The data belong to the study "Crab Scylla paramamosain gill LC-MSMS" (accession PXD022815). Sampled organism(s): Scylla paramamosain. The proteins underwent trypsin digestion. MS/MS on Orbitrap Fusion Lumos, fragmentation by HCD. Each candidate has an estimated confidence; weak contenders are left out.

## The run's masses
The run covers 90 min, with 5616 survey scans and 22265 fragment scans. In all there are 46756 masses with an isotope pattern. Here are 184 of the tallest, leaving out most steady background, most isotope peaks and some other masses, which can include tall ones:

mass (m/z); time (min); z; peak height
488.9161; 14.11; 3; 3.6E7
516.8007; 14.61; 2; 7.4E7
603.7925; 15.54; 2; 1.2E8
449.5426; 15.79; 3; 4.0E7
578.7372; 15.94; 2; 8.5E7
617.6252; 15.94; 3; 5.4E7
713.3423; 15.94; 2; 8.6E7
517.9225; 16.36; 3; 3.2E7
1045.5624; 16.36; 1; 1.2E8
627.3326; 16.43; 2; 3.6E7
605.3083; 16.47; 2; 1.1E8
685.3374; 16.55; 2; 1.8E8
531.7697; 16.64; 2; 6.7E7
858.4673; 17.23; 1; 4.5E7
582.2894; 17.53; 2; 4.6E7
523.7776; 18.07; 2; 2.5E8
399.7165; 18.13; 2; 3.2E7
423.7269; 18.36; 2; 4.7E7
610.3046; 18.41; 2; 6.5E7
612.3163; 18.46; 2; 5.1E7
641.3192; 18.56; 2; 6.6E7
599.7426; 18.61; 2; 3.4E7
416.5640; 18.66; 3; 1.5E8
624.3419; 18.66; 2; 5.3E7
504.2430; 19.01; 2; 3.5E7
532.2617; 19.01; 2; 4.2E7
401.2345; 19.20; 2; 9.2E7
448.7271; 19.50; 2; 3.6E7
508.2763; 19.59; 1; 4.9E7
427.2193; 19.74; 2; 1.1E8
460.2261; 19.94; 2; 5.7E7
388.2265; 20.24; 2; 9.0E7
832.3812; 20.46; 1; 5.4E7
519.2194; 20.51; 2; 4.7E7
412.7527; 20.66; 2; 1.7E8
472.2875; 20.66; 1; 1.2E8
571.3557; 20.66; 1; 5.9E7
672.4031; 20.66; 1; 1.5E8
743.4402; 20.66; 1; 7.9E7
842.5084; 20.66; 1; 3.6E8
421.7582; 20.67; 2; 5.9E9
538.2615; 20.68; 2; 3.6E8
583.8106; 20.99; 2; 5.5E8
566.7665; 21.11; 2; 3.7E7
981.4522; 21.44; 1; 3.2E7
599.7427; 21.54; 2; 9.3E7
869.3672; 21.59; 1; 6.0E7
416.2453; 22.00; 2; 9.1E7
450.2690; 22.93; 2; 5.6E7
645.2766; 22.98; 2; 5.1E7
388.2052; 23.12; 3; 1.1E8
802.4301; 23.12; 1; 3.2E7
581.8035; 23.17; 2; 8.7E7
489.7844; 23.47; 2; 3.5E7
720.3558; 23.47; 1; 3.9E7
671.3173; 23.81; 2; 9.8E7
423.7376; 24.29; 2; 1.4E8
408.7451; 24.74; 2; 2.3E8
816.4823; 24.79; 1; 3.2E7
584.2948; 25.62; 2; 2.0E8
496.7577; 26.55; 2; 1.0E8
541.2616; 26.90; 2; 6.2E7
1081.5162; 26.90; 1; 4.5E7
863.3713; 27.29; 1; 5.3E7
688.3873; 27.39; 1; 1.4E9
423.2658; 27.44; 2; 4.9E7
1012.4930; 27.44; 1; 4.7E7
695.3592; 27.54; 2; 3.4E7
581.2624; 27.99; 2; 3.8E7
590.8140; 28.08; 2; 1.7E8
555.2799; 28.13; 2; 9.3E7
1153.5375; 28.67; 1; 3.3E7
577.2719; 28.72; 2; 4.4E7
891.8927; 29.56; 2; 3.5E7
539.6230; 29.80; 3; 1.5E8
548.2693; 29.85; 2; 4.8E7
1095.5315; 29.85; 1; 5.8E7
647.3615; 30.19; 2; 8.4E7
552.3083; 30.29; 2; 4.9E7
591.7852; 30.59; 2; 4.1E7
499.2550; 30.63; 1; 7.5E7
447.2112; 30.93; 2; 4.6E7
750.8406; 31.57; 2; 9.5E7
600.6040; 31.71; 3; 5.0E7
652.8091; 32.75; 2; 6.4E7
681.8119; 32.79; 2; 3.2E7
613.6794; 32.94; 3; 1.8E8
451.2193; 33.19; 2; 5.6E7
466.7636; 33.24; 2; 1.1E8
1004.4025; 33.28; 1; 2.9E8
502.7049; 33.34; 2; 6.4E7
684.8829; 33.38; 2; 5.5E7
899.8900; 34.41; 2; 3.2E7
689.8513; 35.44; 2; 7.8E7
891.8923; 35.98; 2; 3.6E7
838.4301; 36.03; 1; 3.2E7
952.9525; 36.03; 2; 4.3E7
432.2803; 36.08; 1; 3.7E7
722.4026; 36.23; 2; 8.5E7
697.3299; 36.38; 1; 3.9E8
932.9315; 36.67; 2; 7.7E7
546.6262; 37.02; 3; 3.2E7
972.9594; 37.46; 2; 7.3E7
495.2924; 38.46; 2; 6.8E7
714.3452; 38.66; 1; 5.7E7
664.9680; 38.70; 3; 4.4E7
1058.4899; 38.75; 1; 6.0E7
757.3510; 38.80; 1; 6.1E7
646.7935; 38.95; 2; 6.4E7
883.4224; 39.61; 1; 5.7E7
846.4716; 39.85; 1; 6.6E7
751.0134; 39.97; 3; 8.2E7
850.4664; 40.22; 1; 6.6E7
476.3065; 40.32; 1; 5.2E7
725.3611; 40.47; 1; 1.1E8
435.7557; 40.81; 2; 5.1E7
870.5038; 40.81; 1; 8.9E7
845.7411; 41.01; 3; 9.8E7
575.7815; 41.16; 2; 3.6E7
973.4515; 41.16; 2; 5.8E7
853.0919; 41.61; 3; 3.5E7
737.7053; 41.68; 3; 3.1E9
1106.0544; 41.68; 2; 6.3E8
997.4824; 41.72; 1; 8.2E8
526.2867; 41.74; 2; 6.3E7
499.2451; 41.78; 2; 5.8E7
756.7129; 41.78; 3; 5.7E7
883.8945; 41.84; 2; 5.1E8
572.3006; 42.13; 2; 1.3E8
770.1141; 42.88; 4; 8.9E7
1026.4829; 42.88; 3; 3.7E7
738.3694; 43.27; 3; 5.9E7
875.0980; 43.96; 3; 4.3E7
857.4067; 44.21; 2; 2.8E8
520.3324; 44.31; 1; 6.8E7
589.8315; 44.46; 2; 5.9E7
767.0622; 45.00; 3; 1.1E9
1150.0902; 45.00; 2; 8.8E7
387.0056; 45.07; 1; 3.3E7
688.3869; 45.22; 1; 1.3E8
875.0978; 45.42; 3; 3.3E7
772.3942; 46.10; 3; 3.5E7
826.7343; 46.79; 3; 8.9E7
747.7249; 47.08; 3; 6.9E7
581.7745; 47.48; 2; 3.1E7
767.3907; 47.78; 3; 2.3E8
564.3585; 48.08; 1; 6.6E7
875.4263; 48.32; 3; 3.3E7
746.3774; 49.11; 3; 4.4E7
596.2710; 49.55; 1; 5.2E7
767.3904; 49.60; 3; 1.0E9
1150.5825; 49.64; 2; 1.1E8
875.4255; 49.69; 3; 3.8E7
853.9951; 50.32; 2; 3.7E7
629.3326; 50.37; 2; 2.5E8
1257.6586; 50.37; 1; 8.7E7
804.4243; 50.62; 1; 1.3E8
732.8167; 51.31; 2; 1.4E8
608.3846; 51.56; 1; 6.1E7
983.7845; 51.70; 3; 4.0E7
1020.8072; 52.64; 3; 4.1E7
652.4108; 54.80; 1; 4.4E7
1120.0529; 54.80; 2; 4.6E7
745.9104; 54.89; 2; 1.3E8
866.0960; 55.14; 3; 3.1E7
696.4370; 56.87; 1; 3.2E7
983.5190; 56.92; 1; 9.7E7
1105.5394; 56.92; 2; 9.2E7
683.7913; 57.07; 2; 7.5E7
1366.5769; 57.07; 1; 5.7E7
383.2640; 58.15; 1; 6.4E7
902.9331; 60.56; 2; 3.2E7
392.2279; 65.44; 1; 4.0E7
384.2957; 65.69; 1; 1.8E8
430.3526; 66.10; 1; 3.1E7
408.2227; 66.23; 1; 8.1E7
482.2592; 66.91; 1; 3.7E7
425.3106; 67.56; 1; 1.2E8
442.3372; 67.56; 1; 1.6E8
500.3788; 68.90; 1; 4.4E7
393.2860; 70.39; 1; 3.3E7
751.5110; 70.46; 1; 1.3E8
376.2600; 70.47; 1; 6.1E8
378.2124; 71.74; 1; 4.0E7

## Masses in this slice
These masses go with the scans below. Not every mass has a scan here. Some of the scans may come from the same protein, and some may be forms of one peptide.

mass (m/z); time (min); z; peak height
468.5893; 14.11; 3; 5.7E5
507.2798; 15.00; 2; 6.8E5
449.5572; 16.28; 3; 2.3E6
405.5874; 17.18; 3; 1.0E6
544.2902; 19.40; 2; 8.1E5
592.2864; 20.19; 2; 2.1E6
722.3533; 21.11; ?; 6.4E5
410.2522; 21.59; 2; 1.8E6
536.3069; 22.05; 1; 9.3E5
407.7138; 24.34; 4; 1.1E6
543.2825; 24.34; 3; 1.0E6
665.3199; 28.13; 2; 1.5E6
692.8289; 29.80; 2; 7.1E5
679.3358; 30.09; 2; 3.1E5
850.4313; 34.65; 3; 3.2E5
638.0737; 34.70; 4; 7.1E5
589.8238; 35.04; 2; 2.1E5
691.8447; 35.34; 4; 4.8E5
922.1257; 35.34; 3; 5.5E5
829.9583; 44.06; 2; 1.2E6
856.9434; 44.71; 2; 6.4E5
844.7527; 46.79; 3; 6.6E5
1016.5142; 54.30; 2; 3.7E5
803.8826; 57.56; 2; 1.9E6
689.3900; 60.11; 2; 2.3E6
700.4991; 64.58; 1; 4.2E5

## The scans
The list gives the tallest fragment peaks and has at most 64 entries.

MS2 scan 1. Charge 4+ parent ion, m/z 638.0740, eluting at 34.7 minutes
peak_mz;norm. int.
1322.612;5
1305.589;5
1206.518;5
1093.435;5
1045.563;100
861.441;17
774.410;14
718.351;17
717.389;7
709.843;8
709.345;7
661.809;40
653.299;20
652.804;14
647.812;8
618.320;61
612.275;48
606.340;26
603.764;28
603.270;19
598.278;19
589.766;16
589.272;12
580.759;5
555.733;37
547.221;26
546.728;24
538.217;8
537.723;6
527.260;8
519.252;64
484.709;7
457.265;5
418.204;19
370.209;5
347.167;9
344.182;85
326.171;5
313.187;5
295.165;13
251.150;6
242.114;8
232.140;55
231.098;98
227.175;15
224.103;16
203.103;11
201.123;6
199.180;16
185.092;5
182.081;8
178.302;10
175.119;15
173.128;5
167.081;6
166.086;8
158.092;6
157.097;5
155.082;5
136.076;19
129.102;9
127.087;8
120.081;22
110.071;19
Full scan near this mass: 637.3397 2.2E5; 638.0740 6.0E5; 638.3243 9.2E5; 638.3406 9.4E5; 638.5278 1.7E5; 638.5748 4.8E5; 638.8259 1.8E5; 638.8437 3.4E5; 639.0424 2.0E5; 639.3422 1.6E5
Matches: {"QFTHDEHTNIVLVGPSGVVTADGR": 0.99}
From: Cuticle protein (O3P69_006751, A0AAW0U2L1)
Peaks accounted for:
110.071: imm. H
120.081: imm. F
127.087: GP-CO internal
129.102: VG-CO internal
155.082: GP internal
157.097: VG internal
158.092: y1-NH3
167.081: PS-H2O internal
173.128: VT-CO internal
175.119: y1
185.092: PS internal
201.123: VT internal
224.103: GPS-H2O internal
232.140: y2
242.114: GPS internal
347.167: y3
418.204: y4
519.252: y5
546.728: b9-H2O^2
547.221: b9-NH3^2
555.733: b9^2
603.270: b10-H2O^2
603.764: b10-NH3^2
612.275: b10^2
618.320: y6
652.804: b11-H2O^2
653.299: b11-NH3^2
661.809: b11^2
709.345: b12-H2O^2
709.843: b12-NH3^2
717.389: y7
718.351: b12^2
774.410: y8
861.441: y9
1093.435: b9-NH3
1206.518: b10-NH3
1305.589: b11-NH3
1322.612: b11

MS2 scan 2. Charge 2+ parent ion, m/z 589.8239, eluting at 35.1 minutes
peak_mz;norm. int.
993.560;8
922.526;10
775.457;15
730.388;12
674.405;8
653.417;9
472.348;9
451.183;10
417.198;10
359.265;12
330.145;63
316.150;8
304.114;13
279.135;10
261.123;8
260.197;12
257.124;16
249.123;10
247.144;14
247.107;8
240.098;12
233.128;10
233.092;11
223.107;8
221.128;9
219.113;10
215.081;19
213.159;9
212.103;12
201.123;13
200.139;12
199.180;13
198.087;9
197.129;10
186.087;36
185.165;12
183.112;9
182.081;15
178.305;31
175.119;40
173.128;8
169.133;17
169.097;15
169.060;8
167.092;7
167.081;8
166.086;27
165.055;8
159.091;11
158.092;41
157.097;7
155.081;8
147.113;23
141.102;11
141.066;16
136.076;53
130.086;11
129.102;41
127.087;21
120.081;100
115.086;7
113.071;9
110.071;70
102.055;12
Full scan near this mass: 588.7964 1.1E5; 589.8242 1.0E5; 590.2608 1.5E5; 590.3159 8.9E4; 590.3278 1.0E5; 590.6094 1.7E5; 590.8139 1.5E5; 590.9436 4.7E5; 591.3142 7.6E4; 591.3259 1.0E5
Matches: {"NAAFTSDIVLK": 0.99}
From: NAD(P) transhydrogenase, mitochondrial (O3P69_012893, A0AAW0TS36)
Peaks accounted for:
120.081: imm. F
129.102: y1-H2O
130.086: y1-NH3
147.113: y1
158.092: a2
169.060: b2-NH3
186.087: b2
240.098: b3-NH3
257.124: b3
260.197: y2
304.114: TSD internal
316.150: SDI internal
359.265: y3
417.198: TSDI internal
451.183: FTSD internal
472.348: y4
674.405: y6
775.457: y7
922.526: y8
993.560: y9

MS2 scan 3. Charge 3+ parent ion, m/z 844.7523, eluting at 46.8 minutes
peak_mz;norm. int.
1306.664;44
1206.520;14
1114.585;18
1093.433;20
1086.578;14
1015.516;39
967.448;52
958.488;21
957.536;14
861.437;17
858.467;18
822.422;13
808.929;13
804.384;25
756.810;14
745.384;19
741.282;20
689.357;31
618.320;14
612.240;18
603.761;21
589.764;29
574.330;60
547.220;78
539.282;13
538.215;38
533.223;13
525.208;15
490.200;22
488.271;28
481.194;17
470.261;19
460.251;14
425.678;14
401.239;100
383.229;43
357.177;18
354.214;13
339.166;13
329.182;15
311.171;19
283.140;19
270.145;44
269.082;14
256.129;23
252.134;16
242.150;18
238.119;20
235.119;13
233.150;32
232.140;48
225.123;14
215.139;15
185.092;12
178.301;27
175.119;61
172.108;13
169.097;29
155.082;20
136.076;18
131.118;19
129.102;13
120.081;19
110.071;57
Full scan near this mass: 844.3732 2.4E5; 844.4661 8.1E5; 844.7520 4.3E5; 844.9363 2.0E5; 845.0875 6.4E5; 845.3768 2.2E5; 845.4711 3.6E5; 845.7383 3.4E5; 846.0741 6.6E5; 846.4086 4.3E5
Against scan 1, the neutral mass is about 17.03 Da lighter. The peaks in common include scan 1's y1, y2, y6 and y9. Shifted by that mass, divided by the ion's charge: scan 1's b9^2 to 547.220, b10^2 to 603.761.
Matches: {"[Gln->pyro-Glu]-QFTHDEHTNIVLVGPSGVVTADGR": 0.99}
From: Cuticle protein (O3P69_006751, A0AAW0U2L1)
Peaks accounted for:
110.071: imm. H
120.081: imm. F
175.119: y1
232.140: y2
311.171: TNI-H2O internal
329.182: TNI internal
481.194: b8-H2O^2
490.200: b8^2
538.215: b9-H2O^2
547.220: b9^2
603.761: b10^2
612.240: b5
618.320: y6
741.282: b6
861.437: y9
958.488: y10
1015.516: y11
1093.433: b9
1114.585: y12
1206.520: b10

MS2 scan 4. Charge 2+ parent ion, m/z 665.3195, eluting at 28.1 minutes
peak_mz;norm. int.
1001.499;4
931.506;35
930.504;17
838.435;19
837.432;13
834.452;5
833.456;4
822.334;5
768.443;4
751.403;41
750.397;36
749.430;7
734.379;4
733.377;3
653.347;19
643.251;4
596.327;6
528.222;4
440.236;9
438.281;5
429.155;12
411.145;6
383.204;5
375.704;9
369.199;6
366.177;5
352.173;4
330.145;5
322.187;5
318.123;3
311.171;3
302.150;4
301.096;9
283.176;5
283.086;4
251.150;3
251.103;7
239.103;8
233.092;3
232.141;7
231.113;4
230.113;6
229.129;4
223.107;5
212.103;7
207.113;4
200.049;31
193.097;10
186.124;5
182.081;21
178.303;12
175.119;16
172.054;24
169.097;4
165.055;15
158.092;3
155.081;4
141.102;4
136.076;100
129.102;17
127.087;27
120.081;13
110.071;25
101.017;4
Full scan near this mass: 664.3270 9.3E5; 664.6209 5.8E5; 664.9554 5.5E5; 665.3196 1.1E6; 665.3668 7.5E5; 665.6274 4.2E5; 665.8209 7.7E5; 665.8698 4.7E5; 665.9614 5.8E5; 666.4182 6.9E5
Matches: {"[Gln->pyro-Glu]-QFAYSPGGVAHGR": 0.99}
From: NADH dehydrogenase [ubiquinone] 1 beta subcomplex subunit 9 (O3P69_004004, A0AAW0UEG5)
Peaks accounted for:
110.071: imm. H
120.081: imm. F
136.076: imm. Y
158.092: y1-NH3
175.119: y1
212.103: PGG internal
231.113: a2
232.141: y2
302.150: a3
311.171: PGGV internal
330.145: b3
352.173: y3-NH3
369.199: y3
375.704: y8^2
440.236: y4
596.327: y6
653.347: y7
733.377: y8-NH3
750.397: y8
837.432: y9

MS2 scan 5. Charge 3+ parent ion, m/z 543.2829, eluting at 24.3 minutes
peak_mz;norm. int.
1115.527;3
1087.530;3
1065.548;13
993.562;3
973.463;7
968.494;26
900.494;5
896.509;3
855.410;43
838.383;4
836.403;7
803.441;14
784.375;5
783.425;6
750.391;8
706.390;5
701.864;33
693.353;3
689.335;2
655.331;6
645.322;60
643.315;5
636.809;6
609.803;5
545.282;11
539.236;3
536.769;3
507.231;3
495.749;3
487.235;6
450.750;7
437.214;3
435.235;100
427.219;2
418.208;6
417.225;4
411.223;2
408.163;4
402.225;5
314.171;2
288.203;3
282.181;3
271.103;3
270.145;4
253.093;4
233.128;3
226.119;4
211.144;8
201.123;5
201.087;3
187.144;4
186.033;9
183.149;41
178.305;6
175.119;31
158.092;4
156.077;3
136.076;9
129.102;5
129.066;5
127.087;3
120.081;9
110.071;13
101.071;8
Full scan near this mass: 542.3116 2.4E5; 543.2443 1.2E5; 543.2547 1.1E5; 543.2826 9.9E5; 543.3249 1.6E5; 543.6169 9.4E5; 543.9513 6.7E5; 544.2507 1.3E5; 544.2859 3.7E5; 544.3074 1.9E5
Matches: {"GAPIAEVHFRDPYR": 0.99}
From: Large ribosomal subunit protein uL2 (O3P69_019233, A0AAW0SVU7)
Peaks accounted for:
101.071: a2
110.071: imm. H
120.081: imm. F
129.066: b2
136.076: imm. Y
158.092: y1-NH3
175.119: y1
183.149: PI-CO internal
201.087: AE internal
211.144: PI internal
226.119: b3
282.181: API internal
314.171: IAE internal
411.223: PIAE internal
417.225: y3-H2O
418.208: y3-NH3
427.219: y6^2
435.235: y3
437.214: AEVH internal
487.235: y7-NH3^2
495.749: y7^2
536.769: y8-NH3^2
545.282: y8^2
609.803: y9^2
636.809: y10-NH3^2
645.322: y10^2
689.335: y5-NH3
693.353: y11-NH3^2
701.864: y11^2
750.391: y12^2
836.403: y6-NH3
973.463: y7-NH3

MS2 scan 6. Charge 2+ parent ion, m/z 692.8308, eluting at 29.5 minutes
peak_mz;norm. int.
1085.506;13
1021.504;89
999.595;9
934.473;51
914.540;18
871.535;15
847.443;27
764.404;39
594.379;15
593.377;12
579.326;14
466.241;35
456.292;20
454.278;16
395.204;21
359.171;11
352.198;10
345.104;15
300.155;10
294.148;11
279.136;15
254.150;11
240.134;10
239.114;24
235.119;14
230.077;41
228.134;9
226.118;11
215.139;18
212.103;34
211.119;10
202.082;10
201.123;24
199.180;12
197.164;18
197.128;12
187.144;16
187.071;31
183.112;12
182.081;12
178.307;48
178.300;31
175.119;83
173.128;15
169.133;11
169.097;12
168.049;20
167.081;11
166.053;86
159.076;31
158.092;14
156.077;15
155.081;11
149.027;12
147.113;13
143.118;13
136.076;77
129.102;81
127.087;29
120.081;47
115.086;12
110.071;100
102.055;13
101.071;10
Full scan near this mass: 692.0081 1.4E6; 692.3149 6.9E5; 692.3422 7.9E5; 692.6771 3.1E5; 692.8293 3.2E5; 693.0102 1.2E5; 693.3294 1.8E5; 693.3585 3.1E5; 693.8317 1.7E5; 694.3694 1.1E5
Matches: {"DALSSM[Oxidation]ANIAGYR": 0.99}
From: NAD(P) transhydrogenase, mitochondrial (O3P69_012893, A0AAW0TS36)
Peaks accounted for:
136.076: imm. Y
158.092: y1-NH3
159.076: a2
175.119: y1
187.071: b2
300.155: b3
395.204: y3
466.241: y4
579.326: y5
764.404: y7
847.443: y8-CH4SO
934.473: y9-CH4SO
1021.504: y10-CH4SO
1085.506: y10

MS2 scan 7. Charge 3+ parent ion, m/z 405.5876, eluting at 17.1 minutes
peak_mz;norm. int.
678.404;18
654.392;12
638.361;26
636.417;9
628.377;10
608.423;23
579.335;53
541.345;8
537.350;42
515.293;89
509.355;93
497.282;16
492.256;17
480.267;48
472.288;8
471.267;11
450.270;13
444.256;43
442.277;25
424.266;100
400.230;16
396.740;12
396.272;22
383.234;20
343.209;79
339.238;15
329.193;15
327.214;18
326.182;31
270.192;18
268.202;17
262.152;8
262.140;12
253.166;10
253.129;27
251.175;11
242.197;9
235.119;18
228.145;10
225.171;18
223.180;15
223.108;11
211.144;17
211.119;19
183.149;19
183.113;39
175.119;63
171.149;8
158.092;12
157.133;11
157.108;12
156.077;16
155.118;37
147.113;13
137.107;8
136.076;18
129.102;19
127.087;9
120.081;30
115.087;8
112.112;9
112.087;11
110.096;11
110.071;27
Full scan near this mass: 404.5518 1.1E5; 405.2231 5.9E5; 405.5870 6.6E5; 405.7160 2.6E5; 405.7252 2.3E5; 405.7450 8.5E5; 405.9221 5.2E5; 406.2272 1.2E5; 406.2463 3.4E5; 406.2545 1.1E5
Matches: {"RLPGIVVARPH": 0.99}
From: Large ribosomal subunit protein eL34 (O3P69_016988, A0AAW0TWH5)
Peaks accounted for:
110.071: imm. H
112.087: imm. R-NH3
127.087: b2-NH3^2
156.077: y1
175.119: b3-H2O^2
235.119: y2-H2O
242.197: a2
253.129: y2
253.166: b2-NH3
270.192: b2
327.214: VAR internal
396.272: a4
424.266: b4
480.267: y4
509.355: a5
537.350: b5
579.335: y5
608.423: a6
636.417: b6
678.404: y6

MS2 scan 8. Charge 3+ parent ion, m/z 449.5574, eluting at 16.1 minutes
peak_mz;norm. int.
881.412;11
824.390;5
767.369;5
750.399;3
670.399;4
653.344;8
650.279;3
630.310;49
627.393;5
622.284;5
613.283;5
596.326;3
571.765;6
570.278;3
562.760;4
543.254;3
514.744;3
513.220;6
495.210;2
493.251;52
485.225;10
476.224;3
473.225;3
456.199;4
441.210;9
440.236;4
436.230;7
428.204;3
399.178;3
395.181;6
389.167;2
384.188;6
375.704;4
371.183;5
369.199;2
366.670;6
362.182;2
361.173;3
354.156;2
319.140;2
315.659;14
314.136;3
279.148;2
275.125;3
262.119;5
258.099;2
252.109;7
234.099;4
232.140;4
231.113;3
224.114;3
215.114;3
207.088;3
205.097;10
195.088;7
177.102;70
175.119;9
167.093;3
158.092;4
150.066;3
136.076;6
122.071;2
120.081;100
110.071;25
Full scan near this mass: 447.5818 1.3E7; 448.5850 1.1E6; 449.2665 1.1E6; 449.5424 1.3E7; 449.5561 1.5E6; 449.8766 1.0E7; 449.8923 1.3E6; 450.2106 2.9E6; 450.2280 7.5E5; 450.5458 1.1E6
Relative to scan 4, the neutral mass is about 17.03 Da heavier. The peaks in common include that scan's y1, y2, y3, y4, y6, y7, y8 and y8^2.
Matches: {"QFAYSPGGVAHGR": 0.99}
From: NADH dehydrogenase [ubiquinone] 1 beta subcomplex subunit 9 (O3P69_004004, A0AAW0UEG5)
Peaks accounted for:
110.071: imm. H
120.081: imm. F
136.076: imm. Y
158.092: y1-NH3
175.119: y1
215.114: y2-NH3
232.140: y2
369.199: y3
375.704: y8^2
440.236: y4
596.326: y6
653.344: y7
750.399: y8

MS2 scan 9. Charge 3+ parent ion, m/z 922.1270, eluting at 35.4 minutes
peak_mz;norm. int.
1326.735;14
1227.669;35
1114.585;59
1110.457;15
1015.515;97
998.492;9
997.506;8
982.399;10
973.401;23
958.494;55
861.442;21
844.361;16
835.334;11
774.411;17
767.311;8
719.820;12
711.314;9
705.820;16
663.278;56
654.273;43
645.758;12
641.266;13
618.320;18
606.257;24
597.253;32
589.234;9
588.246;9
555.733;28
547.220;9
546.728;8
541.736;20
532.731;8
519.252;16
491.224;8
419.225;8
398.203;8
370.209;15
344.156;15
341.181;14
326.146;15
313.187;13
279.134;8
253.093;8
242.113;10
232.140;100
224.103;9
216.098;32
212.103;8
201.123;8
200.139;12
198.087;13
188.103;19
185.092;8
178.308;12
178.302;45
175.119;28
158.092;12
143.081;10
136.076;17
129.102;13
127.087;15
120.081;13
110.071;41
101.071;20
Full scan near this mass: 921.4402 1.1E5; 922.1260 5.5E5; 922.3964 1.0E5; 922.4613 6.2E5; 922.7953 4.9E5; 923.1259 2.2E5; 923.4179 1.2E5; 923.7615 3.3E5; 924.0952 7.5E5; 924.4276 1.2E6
Against scan 1, this peptide measures about 215.09 Da heavier. The peaks in common include scan 1's y1, y2, y5, y6, y8 and y9. Shifted by that mass, divided by the ion's charge: scan 1's b9^2 to 663.278 (b11^2 here), b10^2 to 719.820 (b12^2 here).
Matches: {"NTQFTHDEHTNIVLVGPSGVVTADGR": 0.99}
From: Cuticle protein (O3P69_006751, A0AAW0U2L1)
Peaks accounted for:
101.071: imm. Q
110.071: imm. H
120.081: imm. F
158.092: y1-NH3
175.119: y1
185.092: PS internal
188.103: a2
198.087: b2-H2O
201.123: VT internal
216.098: b2
224.103: GPS-H2O internal
232.140: y2
242.113: GPS internal
253.093: HD internal
326.146: b3-H2O
341.181: VGPS internal
344.156: b3
491.224: b4
519.252: y5
546.728: b9-H2O^2
547.220: b9-NH3^2
555.733: b9^2
597.253: b10-H2O^2
606.257: b10^2
618.320: y6
654.273: b11-H2O^2
663.278: b11^2
711.314: b6-H2O
719.820: b12^2
774.411: y8
844.361: b7
861.442: y9
958.494: y10
973.401: b8
997.506: y11-H2O
998.492: y11-NH3
1015.515: y11
1110.457: b9
1114.585: y12
1227.669: y13
1326.735: y14

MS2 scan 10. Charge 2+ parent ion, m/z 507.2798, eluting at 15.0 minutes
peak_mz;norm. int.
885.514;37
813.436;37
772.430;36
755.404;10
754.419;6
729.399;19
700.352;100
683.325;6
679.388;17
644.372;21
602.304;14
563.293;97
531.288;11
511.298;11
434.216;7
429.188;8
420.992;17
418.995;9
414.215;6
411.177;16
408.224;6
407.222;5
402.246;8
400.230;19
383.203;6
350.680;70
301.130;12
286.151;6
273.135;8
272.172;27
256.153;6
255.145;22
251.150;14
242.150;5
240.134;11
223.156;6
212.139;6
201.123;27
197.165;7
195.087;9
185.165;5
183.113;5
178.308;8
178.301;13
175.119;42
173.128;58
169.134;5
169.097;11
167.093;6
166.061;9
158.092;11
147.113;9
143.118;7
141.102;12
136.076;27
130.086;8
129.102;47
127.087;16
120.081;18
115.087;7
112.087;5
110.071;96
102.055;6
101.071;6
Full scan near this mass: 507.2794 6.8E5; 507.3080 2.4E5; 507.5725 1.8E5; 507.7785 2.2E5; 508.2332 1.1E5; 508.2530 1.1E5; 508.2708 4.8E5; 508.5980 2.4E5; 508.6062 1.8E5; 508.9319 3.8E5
Matches: {"SLIHYQPR": 0.99}
From: NADH dehydrogenase [ubiquinone] 1 beta subcomplex subunit 9 (O3P69_004004, A0AAW0UEG5)
Peaks accounted for:
101.071: imm. Q
110.071: imm. H
112.087: imm. R-NH3
136.076: imm. Y
158.092: y1-NH3
173.128: a2
175.119: y1
183.113: b2-H2O
201.123: b2
223.156: IH-CO internal
251.150: IH internal
255.145: y2-NH3
272.172: y2
273.135: HY-CO internal
301.130: HY internal
350.680: y5^2
383.203: y3-NH3
400.230: y3
407.222: y6^2
414.215: IHY internal
429.188: HYQ internal
563.293: y4
683.325: y5-NH3
700.352: y5
813.436: y6

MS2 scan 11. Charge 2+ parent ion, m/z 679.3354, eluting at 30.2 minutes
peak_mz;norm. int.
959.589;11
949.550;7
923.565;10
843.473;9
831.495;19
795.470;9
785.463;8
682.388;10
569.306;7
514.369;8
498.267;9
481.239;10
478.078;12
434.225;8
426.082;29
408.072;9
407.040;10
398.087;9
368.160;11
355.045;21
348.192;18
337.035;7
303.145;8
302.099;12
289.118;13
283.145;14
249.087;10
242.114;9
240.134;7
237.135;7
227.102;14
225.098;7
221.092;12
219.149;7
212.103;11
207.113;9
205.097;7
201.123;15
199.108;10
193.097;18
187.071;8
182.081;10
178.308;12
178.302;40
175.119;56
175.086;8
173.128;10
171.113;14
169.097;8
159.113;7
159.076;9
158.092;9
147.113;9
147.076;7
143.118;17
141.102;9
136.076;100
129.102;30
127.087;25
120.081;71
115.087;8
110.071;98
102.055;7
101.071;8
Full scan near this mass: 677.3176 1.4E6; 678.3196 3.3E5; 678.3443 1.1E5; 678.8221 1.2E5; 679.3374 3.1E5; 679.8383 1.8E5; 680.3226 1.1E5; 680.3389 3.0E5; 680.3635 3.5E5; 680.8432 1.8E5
Matches: {"GYFVVAESATADK": 0.30}
From: Uncharacterized protein (O3P69_008869, A0AAW0TNY9), if the peptide is right
Peaks accounted for:
102.055: imm. E
120.081: imm. F
129.102: y1-H2O
136.076: imm. Y
147.113: y1
193.097: a2
221.092: b2
368.160: b3
434.225: y4

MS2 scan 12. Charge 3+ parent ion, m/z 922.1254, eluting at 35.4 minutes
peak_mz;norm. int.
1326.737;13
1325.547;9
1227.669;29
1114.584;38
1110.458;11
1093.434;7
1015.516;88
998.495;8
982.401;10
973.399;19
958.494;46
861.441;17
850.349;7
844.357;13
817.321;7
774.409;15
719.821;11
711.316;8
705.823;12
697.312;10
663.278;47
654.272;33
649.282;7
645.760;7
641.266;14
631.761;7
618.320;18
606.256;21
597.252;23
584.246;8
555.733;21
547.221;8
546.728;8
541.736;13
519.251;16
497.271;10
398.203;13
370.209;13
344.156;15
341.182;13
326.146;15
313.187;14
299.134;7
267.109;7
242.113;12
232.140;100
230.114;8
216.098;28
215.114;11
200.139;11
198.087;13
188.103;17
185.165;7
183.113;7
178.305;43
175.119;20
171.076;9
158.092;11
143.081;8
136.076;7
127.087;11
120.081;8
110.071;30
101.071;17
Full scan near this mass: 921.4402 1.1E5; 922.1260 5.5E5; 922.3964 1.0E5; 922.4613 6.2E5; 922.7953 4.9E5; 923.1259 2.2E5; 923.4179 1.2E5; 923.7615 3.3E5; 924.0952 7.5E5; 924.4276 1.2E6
The same precursor as scan 9 and at about the same time. Recurring here: that scan's y6, y8, y9, y10, y11, y12, y13 and y14.
Matches: {"NTQFTHDEHTNIVLVGPSGVVTADGR": 0.99}
From: Cuticle protein (O3P69_006751, A0AAW0U2L1)
Peaks accounted for:
101.071: imm. Q
110.071: imm. H
120.081: imm. F
158.092: y1-NH3
175.119: y1
188.103: a2
198.087: b2-H2O
215.114: y2-NH3
216.098: b2
230.114: TQ internal
232.140: y2
242.113: GPS internal
267.109: EH internal
299.134: GPSG internal
326.146: b3-H2O
341.182: VGPS internal
344.156: b3
519.251: y5
546.728: b9-H2O^2
547.221: b9-NH3^2
555.733: b9^2
597.252: b10-H2O^2
606.256: b10^2
618.320: y6
654.272: b11-H2O^2
663.278: b11^2
711.316: b6-H2O
719.821: b12^2
774.409: y8
844.357: b7
861.441: y9
958.494: y10
973.399: b8
998.495: y11-NH3
1015.516: y11
1093.434: b9-NH3
1110.458: b9
1114.584: y12
1227.669: y13
1325.547: b11
1326.737: y14

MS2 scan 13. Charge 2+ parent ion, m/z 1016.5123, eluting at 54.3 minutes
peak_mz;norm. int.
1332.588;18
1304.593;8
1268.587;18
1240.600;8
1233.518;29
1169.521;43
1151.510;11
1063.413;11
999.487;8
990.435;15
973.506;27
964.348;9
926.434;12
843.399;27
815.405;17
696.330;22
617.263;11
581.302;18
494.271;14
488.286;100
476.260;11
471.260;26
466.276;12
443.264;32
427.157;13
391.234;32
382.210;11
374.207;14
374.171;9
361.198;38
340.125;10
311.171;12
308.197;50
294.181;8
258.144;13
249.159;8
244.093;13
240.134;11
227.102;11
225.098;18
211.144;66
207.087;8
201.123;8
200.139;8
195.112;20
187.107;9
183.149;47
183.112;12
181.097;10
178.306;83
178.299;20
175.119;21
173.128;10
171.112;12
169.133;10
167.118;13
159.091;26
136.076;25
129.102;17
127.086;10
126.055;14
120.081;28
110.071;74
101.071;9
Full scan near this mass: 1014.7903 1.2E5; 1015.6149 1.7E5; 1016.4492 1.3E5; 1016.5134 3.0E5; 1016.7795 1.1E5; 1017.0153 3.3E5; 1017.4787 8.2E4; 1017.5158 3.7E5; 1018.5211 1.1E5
Matches: not identified

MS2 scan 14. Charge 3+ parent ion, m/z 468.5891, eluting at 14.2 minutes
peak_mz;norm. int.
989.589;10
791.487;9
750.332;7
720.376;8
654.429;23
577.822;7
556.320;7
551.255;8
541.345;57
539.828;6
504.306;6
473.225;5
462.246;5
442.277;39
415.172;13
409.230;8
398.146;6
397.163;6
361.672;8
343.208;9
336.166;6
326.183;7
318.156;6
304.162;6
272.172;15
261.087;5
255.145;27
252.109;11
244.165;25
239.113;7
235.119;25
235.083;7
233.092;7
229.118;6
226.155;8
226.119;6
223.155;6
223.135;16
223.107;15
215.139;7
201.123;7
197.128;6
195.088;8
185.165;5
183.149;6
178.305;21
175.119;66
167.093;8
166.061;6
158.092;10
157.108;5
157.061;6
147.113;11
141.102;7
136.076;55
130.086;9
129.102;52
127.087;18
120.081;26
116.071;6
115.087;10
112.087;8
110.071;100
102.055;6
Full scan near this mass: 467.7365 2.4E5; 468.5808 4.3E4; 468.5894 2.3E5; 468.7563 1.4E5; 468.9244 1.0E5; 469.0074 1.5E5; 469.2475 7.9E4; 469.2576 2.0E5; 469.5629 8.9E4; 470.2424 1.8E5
Matches: {"YNHPTHIVVAPR": 0.99}
From: CD109 antigen (O3P69_012881, A0AAW0TS21)
Peaks accounted for:
110.071: imm. H
112.087: imm. R-NH3
136.076: imm. Y
157.108: y1-H2O
158.092: y1-NH3
175.119: y1
235.119: HP internal
239.113: TH internal
252.109: NH internal
255.145: y2-NH3
261.087: b2-NH3
272.172: y2
318.156: HPT-H2O internal
326.183: y3-NH3
336.166: HPT internal
343.208: y3
397.163: b3-H2O
398.146: b3-NH3
415.172: b3
442.277: y4
473.225: HPTH internal
541.345: y5
654.429: y6
750.332: b6
791.487: y7
989.589: y9

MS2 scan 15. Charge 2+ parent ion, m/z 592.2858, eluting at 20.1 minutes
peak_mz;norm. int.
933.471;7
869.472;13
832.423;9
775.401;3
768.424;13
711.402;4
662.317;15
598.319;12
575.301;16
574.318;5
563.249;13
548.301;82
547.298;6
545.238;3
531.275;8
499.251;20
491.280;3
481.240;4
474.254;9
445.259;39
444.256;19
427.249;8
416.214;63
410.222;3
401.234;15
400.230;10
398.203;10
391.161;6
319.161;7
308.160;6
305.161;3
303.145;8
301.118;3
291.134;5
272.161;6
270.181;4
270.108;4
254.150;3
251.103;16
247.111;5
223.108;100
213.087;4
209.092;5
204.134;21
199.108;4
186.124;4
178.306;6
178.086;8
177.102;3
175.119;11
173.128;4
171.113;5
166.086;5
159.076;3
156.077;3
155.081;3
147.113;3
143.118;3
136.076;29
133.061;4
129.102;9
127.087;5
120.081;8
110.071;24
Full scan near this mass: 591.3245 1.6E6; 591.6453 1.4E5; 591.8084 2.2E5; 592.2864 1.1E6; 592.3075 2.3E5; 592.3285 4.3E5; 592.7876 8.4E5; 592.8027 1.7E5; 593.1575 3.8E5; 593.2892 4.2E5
Matches: {"SYTGIVM[Oxidation]PDGK": 0.99}
From: Cuticle protein (O3P69_006751, A0AAW0U2L1)
Peaks accounted for:
129.102: y1-H2O
136.076: imm. Y
143.118: GI-CO internal
147.113: y1
159.076: TG internal
171.113: GI internal
186.124: y2-H2O
204.134: y2
213.087: PD internal
223.108: a2
247.111: VM[Oxidation] internal
251.103: b2
254.150: TGI-H2O internal
270.108: PDG internal
270.181: GIV internal
272.161: TGI internal
319.161: y3
391.161: b4-H2O
398.203: y4-H2O
416.214: y4
499.251: y5-CH4SO
545.238: y5-H2O
563.249: y5
598.319: y6-CH4SO
662.317: y6
711.402: y7-CH4SO
768.424: y8-CH4SO
775.401: y7
832.423: y8
869.472: y9-CH4SO
933.471: y9

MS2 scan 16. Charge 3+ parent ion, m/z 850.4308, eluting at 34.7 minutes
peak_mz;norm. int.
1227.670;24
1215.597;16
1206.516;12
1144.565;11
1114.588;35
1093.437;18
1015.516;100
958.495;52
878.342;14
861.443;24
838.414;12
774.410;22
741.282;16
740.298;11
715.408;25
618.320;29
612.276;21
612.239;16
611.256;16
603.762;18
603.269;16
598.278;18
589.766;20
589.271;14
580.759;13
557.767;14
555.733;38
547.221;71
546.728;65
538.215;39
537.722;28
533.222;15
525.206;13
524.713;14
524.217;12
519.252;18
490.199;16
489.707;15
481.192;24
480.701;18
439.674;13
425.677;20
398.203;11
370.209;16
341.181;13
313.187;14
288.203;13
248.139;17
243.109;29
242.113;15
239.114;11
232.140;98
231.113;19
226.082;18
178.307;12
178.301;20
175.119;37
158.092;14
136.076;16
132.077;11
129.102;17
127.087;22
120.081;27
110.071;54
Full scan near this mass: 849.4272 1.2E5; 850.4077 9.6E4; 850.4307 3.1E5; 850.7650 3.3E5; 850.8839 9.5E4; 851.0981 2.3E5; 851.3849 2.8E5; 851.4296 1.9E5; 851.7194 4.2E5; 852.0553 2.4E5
The same neutral mass as scan 1, in a different charge state and at about the same time. Shared peaks include scan 1's b9^2, b10^2, y1, y2, y5, y6, y8 and y9.
Matches: {"QFTHDEHTNIVLVGPSGVVTADGR": 0.99}
From: Cuticle protein (O3P69_006751, A0AAW0U2L1)
Peaks accounted for:
110.071: imm. H
120.081: imm. F
158.092: y1-NH3
175.119: y1
232.140: y2
239.114: TH internal
242.113: GPS internal
248.139: a2
341.181: VGPS internal
439.674: b7-NH3^2
489.707: b8-H2O^2
490.199: b8-NH3^2
519.252: y5
546.728: b9-H2O^2
547.221: b9-NH3^2
555.733: b9^2
603.269: b10-H2O^2
603.762: b10-NH3^2
611.256: b5-H2O
612.239: b5-NH3
612.276: b10^2
618.320: y6
740.298: b6-H2O
741.282: b6-NH3
774.410: y8
861.443: y9
878.342: b7-NH3
958.495: y10
1015.516: y11
1093.437: b9-NH3
1114.588: y12
1206.516: b10-NH3
1227.670: y13

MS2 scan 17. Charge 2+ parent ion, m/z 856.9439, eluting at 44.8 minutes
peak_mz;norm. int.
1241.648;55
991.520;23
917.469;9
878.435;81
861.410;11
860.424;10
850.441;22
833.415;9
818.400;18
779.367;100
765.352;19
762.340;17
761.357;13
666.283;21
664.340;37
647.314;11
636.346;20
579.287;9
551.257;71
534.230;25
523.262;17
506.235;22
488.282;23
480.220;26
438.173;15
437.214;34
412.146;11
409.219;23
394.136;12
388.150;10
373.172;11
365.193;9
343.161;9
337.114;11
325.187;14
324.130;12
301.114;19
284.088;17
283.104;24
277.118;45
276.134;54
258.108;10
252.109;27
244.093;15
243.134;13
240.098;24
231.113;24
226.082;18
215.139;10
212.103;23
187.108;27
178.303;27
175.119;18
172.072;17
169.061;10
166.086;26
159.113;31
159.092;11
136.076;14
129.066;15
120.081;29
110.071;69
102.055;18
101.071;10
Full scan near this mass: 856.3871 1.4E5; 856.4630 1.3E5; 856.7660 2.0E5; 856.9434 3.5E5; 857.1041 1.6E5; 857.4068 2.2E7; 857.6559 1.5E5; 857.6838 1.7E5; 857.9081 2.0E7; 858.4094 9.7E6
Matches: {"SVADVPNLVSQDALER": 0.90}
From: Uncharacterized protein (O3P69_016923, A0AAW0TWB0)
Peaks accounted for:
101.071: imm. Q
102.055: imm. E
159.113: a2
175.119: y1
187.108: b2
373.172: b4
488.282: y4
818.400: y7
917.469: y8
1241.648: y11

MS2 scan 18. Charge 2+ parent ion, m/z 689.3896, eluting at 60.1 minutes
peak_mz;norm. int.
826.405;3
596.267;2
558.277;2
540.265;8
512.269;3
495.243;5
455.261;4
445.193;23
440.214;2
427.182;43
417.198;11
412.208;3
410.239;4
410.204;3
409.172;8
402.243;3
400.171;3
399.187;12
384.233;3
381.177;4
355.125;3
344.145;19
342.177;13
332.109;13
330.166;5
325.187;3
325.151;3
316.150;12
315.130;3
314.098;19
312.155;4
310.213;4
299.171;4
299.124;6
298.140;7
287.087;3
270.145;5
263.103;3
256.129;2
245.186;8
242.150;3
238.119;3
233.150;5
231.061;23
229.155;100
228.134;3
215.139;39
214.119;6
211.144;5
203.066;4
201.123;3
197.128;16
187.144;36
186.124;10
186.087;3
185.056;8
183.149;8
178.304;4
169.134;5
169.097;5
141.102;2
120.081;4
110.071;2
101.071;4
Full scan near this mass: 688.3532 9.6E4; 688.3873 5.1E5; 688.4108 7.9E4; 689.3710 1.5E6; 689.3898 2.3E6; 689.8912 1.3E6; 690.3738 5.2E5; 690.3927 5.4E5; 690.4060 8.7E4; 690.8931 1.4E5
Matches: {"NVQLGQEGLPLPL": 0.65}
From: Cuticle protein (O3P69_006751, A0AAW0U2L1), if the peptide is right
Peaks accounted for:
101.071: imm. Q
186.124: a2
211.144: y2-H2O
214.119: b2
229.155: y2
299.171: QLG internal
315.130: GQE internal
325.151: b3-NH3
342.177: b3
455.261: b4
826.405: b8

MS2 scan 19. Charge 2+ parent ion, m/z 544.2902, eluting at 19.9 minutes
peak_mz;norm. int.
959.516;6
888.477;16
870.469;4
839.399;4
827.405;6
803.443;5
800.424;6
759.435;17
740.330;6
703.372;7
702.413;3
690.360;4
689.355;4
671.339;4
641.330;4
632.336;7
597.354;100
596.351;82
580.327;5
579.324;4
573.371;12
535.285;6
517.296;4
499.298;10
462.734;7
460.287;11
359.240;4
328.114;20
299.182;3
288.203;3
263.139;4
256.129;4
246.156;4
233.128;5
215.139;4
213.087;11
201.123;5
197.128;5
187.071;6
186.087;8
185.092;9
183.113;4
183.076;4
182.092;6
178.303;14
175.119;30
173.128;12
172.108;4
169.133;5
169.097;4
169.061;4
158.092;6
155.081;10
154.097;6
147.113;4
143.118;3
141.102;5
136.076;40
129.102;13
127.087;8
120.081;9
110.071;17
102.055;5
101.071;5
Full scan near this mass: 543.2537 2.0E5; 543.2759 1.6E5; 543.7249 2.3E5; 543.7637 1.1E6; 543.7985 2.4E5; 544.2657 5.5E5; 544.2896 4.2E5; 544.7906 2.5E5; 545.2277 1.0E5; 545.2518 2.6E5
Matches: {"QAEGELTLAR": 0.99}
From: Uncharacterized protein (O3P69_020038, A0AAW0TK43)
Peaks accounted for:
101.071: a1
102.055: imm. E
158.092: y1-NH3
172.108: a2
175.119: y1
182.092: b2-H2O
183.076: b2-NH3
246.156: y2
359.240: y3
460.287: y4
535.285: p-H2O^2
573.371: y5
702.413: y6
759.435: y7
870.469: y8-H2O
888.477: y8
959.516: y9

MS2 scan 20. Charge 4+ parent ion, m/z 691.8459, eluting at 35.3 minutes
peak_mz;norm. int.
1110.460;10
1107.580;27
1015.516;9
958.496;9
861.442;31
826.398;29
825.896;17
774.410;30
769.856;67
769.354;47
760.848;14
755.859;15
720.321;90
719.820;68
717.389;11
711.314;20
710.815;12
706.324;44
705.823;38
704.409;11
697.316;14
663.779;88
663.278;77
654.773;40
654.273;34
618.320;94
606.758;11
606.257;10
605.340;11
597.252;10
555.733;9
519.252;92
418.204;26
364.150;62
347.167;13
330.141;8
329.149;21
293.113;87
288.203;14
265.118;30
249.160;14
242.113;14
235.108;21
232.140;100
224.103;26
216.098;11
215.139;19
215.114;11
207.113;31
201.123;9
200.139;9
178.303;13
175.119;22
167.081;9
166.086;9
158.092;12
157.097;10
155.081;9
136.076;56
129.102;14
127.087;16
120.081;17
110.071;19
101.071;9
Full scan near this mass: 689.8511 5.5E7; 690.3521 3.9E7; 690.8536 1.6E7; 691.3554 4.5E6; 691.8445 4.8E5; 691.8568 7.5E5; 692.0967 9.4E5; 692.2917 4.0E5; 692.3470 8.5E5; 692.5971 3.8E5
The same neutral mass as scan 12, in a different charge state and at about the same time. Recurring here: scan 12's y1, y2, y5, y6, y8, y9, y10 and y11.
Matches: {"NTQFTHDEHTNIVLVGPSGVVTADGR": 0.99}
From: Cuticle protein (O3P69_006751, A0AAW0U2L1)
Peaks accounted for:
101.071: imm. Q
110.071: imm. H
120.081: imm. F
127.087: GP-CO internal
129.102: VG-CO internal
155.081: GP internal
157.097: VG internal
158.092: y1-NH3
175.119: y1
201.123: VT internal
215.114: y2-NH3
216.098: b2
224.103: GPS-H2O internal
232.140: y2
242.113: GPS internal
330.141: y3-NH3
347.167: y3
418.204: y4
519.252: y5
555.733: b9^2
597.252: b10-H2O^2
606.257: b10^2
606.758: b10^2 isotope
618.320: y6
654.273: b11-H2O^2
654.773: b11-H2O^2 isotope
663.278: b11^2
663.779: b11^2 isotope
710.815: b12-H2O^2
711.314: b6-H2O
717.389: y7
719.820: b12^2
720.321: b12^2 isotope
760.848: b13-NH3^2
769.354: b13^2
769.856: b13^2 isotope
774.410: y8
825.896: b14^2
826.398: b14^2 isotope
861.442: y9
958.496: y10
1015.516: y11
1110.460: b9

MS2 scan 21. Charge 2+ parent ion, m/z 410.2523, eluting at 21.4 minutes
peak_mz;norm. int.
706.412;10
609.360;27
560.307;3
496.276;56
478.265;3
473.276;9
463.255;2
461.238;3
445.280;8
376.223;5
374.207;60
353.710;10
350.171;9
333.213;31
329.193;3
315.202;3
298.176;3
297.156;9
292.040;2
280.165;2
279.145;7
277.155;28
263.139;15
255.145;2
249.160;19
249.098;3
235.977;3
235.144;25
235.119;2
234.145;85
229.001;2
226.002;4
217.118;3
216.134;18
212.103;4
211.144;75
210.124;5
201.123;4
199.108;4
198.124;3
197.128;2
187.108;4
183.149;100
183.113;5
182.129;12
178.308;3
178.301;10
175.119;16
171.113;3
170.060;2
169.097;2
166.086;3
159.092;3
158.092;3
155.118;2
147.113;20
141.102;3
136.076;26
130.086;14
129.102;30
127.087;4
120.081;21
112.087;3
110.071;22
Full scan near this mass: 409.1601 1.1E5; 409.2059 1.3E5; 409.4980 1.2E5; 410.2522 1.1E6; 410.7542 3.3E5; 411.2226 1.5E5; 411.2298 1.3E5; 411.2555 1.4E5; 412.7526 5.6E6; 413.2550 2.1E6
Matches: {"IPIYVSK": 0.99}
From: Nucleoplasmin core domain-containing protein (O3P69_009217, A0AAW0TBZ1)
Peaks accounted for:
129.102: y1-H2O
130.086: y1-NH3
136.076: imm. Y
147.113: y1
169.097: VS-H2O internal
183.149: a2
187.108: VS internal
211.144: b2
216.134: y2-H2O
217.118: y2-NH3
234.145: y2
235.144: YV-CO internal
249.160: IY-CO internal
263.139: YV internal
277.155: IY internal
315.202: y3-H2O
333.213: y3
350.171: YVS internal
353.710: y6^2
374.207: PIY internal
376.223: IYV internal
463.255: IYVS internal
473.276: PIYV internal
478.265: y4-H2O
496.276: y4
560.307: PIYVS internal
609.360: y5
706.412: y6

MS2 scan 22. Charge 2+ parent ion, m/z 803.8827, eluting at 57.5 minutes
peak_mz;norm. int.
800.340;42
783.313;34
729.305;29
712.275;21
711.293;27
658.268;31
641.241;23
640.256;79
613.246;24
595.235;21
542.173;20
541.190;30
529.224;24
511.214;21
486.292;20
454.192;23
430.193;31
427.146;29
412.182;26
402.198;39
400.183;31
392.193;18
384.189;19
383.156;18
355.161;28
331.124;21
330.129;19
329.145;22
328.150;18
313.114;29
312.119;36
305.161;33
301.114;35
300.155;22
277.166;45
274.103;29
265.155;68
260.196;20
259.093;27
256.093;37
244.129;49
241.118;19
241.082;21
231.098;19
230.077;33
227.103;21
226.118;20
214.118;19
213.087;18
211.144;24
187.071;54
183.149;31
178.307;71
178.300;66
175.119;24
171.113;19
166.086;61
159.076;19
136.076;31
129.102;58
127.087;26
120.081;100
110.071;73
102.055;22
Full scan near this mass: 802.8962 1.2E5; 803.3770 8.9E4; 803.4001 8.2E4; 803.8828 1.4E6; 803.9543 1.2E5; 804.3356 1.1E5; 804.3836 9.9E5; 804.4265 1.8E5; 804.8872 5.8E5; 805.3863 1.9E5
Matches: {"EEADNVAAIGESGVVF": 0.90}
From: Cuticle protein (O3P69_006751, A0AAW0U2L1)
Peaks accounted for:
102.055: a1
120.081: imm. F
166.086: y1
226.118: SGV-H2O internal
231.098: a2
241.082: b2-H2O
244.129: SGV internal
256.093: GES-H2O internal
259.093: b2
265.155: y2
274.103: GES internal
300.155: IGE internal
301.114: ADN internal
312.119: b3-H2O
329.145: DNV internal
330.129: b3
331.124: GESG internal
400.183: ADNV internal
427.146: b4-H2O
541.190: b5-H2O
542.173: b5-NH3
640.256: b6-H2O
641.241: b6-NH3
658.268: b6
711.293: b7-H2O
712.275: b7-NH3
729.305: b7
783.313: b8-NH3
800.340: b8

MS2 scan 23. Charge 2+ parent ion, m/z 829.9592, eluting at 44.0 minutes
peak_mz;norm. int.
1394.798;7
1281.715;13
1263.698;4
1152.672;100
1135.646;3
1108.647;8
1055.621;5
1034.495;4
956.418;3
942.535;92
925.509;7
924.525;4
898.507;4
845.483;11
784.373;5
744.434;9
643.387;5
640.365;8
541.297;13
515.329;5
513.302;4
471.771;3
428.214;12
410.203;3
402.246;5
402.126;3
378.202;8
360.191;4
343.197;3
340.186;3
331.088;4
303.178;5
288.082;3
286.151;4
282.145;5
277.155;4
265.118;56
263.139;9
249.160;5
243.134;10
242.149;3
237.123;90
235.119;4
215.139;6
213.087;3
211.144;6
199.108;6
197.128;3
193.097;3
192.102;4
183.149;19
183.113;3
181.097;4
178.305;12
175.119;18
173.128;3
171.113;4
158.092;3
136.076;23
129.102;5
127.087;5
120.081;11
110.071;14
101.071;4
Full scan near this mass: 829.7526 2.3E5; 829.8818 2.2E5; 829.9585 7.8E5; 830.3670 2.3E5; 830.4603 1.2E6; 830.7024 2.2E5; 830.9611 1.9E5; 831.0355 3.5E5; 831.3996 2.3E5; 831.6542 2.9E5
Matches: {"TYLEPIPTTQLVQR": 0.99}
From: Proteasome subunit alpha type (O3P69_014374, A0AAW0TBV0)
Peaks accounted for:
101.071: imm. Q
136.076: imm. Y
158.092: y1-NH3
171.113: PT-CO internal
175.119: y1
181.097: PT-H2O internal
183.149: PI-CO internal
199.108: PT internal
211.144: PI internal
215.139: LE-CO internal
237.123: a2
242.149: QL internal
243.134: LE internal
249.160: YL-CO internal
265.118: b2
277.155: YL internal
286.151: y2-NH3
303.178: y2
340.186: LEP internal
343.197: TQL internal
360.191: b3-H2O
378.202: b3
402.246: y3
428.214: PTTQ internal
471.771: y8^2
515.329: y4
541.297: PTTQL internal
640.365: PTTQLV internal
643.387: y5
744.434: y6
845.483: y7
924.525: y8-H2O
925.509: y8-NH3
942.535: y8
1055.621: y9
1135.646: y10-NH3
1152.672: y10
1263.698: y11-H2O
1281.715: y11
1394.798: y12

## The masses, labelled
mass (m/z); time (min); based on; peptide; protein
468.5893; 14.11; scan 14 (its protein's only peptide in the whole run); YNHPTHIVVAPR; CD109 antigen (A0AAW0TS21) (rests on one peptide)
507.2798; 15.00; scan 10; SLIHYQPR; NADH dehydrogenase [ubiquinone] 1 beta subcomplex subunit 9 (A0AAW0UEG5)
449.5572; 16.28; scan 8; QFAYSPGGVAHGR; NADH dehydrogenase [ubiquinone] 1 beta subcomplex subunit 9 (A0AAW0UEG5)
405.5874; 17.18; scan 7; RLPGIVVARPH; Large ribosomal subunit protein eL34 (A0AAW0TWH5)
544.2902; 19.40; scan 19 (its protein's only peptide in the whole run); QAEGELTLAR; Uncharacterized protein (A0AAW0TK43) (rests on one peptide)
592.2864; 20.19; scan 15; SYTGIVM[Oxidation]PDGK; Cuticle protein (A0AAW0U2L1)
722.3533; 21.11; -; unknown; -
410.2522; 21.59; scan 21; IPIYVSK; Nucleoplasmin core domain-containing protein (A0AAW0TBZ1)
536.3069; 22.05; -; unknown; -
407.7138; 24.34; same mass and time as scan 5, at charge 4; GAPIAEVHFRDPYR; Large ribosomal subunit protein uL2 (A0AAW0SVU7)
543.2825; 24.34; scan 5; GAPIAEVHFRDPYR; Large ribosomal subunit protein uL2 (A0AAW0SVU7)
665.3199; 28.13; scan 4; [Gln->pyro-Glu]-QFAYSPGGVAHGR; NADH dehydrogenase [ubiquinone] 1 beta subcomplex subunit 9 (A0AAW0UEG5)
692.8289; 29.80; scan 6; DALSSM[Oxidation]ANIAGYR; NAD(P) transhydrogenase, mitochondrial (A0AAW0TS36)
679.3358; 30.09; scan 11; GYFVVAESATADK (only a guess); Uncharacterized protein (A0AAW0TNY9), if the peptide is right
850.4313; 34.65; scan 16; QFTHDEHTNIVLVGPSGVVTADGR; Cuticle protein (A0AAW0U2L1)
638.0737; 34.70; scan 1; QFTHDEHTNIVLVGPSGVVTADGR; Cuticle protein (A0AAW0U2L1)
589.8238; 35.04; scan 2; NAAFTSDIVLK; NAD(P) transhydrogenase, mitochondrial (A0AAW0TS36)
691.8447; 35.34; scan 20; NTQFTHDEHTNIVLVGPSGVVTADGR; Cuticle protein (A0AAW0U2L1)
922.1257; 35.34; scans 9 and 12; NTQFTHDEHTNIVLVGPSGVVTADGR; Cuticle protein (A0AAW0U2L1)
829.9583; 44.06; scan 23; TYLEPIPTTQLVQR; Proteasome subunit alpha type (A0AAW0TBV0)
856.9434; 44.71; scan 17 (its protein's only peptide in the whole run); SVADVPNLVSQDALER; Uncharacterized protein (A0AAW0TWB0) (rests on one peptide)
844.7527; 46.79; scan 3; [Gln->pyro-Glu]-QFTHDEHTNIVLVGPSGVVTADGR; Cuticle protein (A0AAW0U2L1)
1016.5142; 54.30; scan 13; unknown; -
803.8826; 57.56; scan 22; EEADNVAAIGESGVVF; Cuticle protein (A0AAW0U2L1)
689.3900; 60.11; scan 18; NVQLGQEGLPLPL (uncertain); Cuticle protein (A0AAW0U2L1), if the peptide is right
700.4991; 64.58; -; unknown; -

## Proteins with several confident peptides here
- Scans 1, 3, 9, 12, 15, 16, 20 and 22: 4 peptides of Cuticle protein (O3P69_006751, A0AAW0U2L1). These scans cover residues 36-51 and 85-121 of its 286 residues. Scan 18 may belong here too.
- Scans 2 and 6: 2 peptides of NAD(P) transhydrogenase, mitochondrial (O3P69_012893, A0AAW0TS36). These scans cover residues 117-127 and 184-196 of its 1056 residues.
- Scans 4, 8 and 10: 2 peptides of NADH dehydrogenase [ubiquinone] 1 beta subcomplex subunit 9 (O3P69_004004, A0AAW0UEG5). These scans cover residues 72-92 of its 142 residues.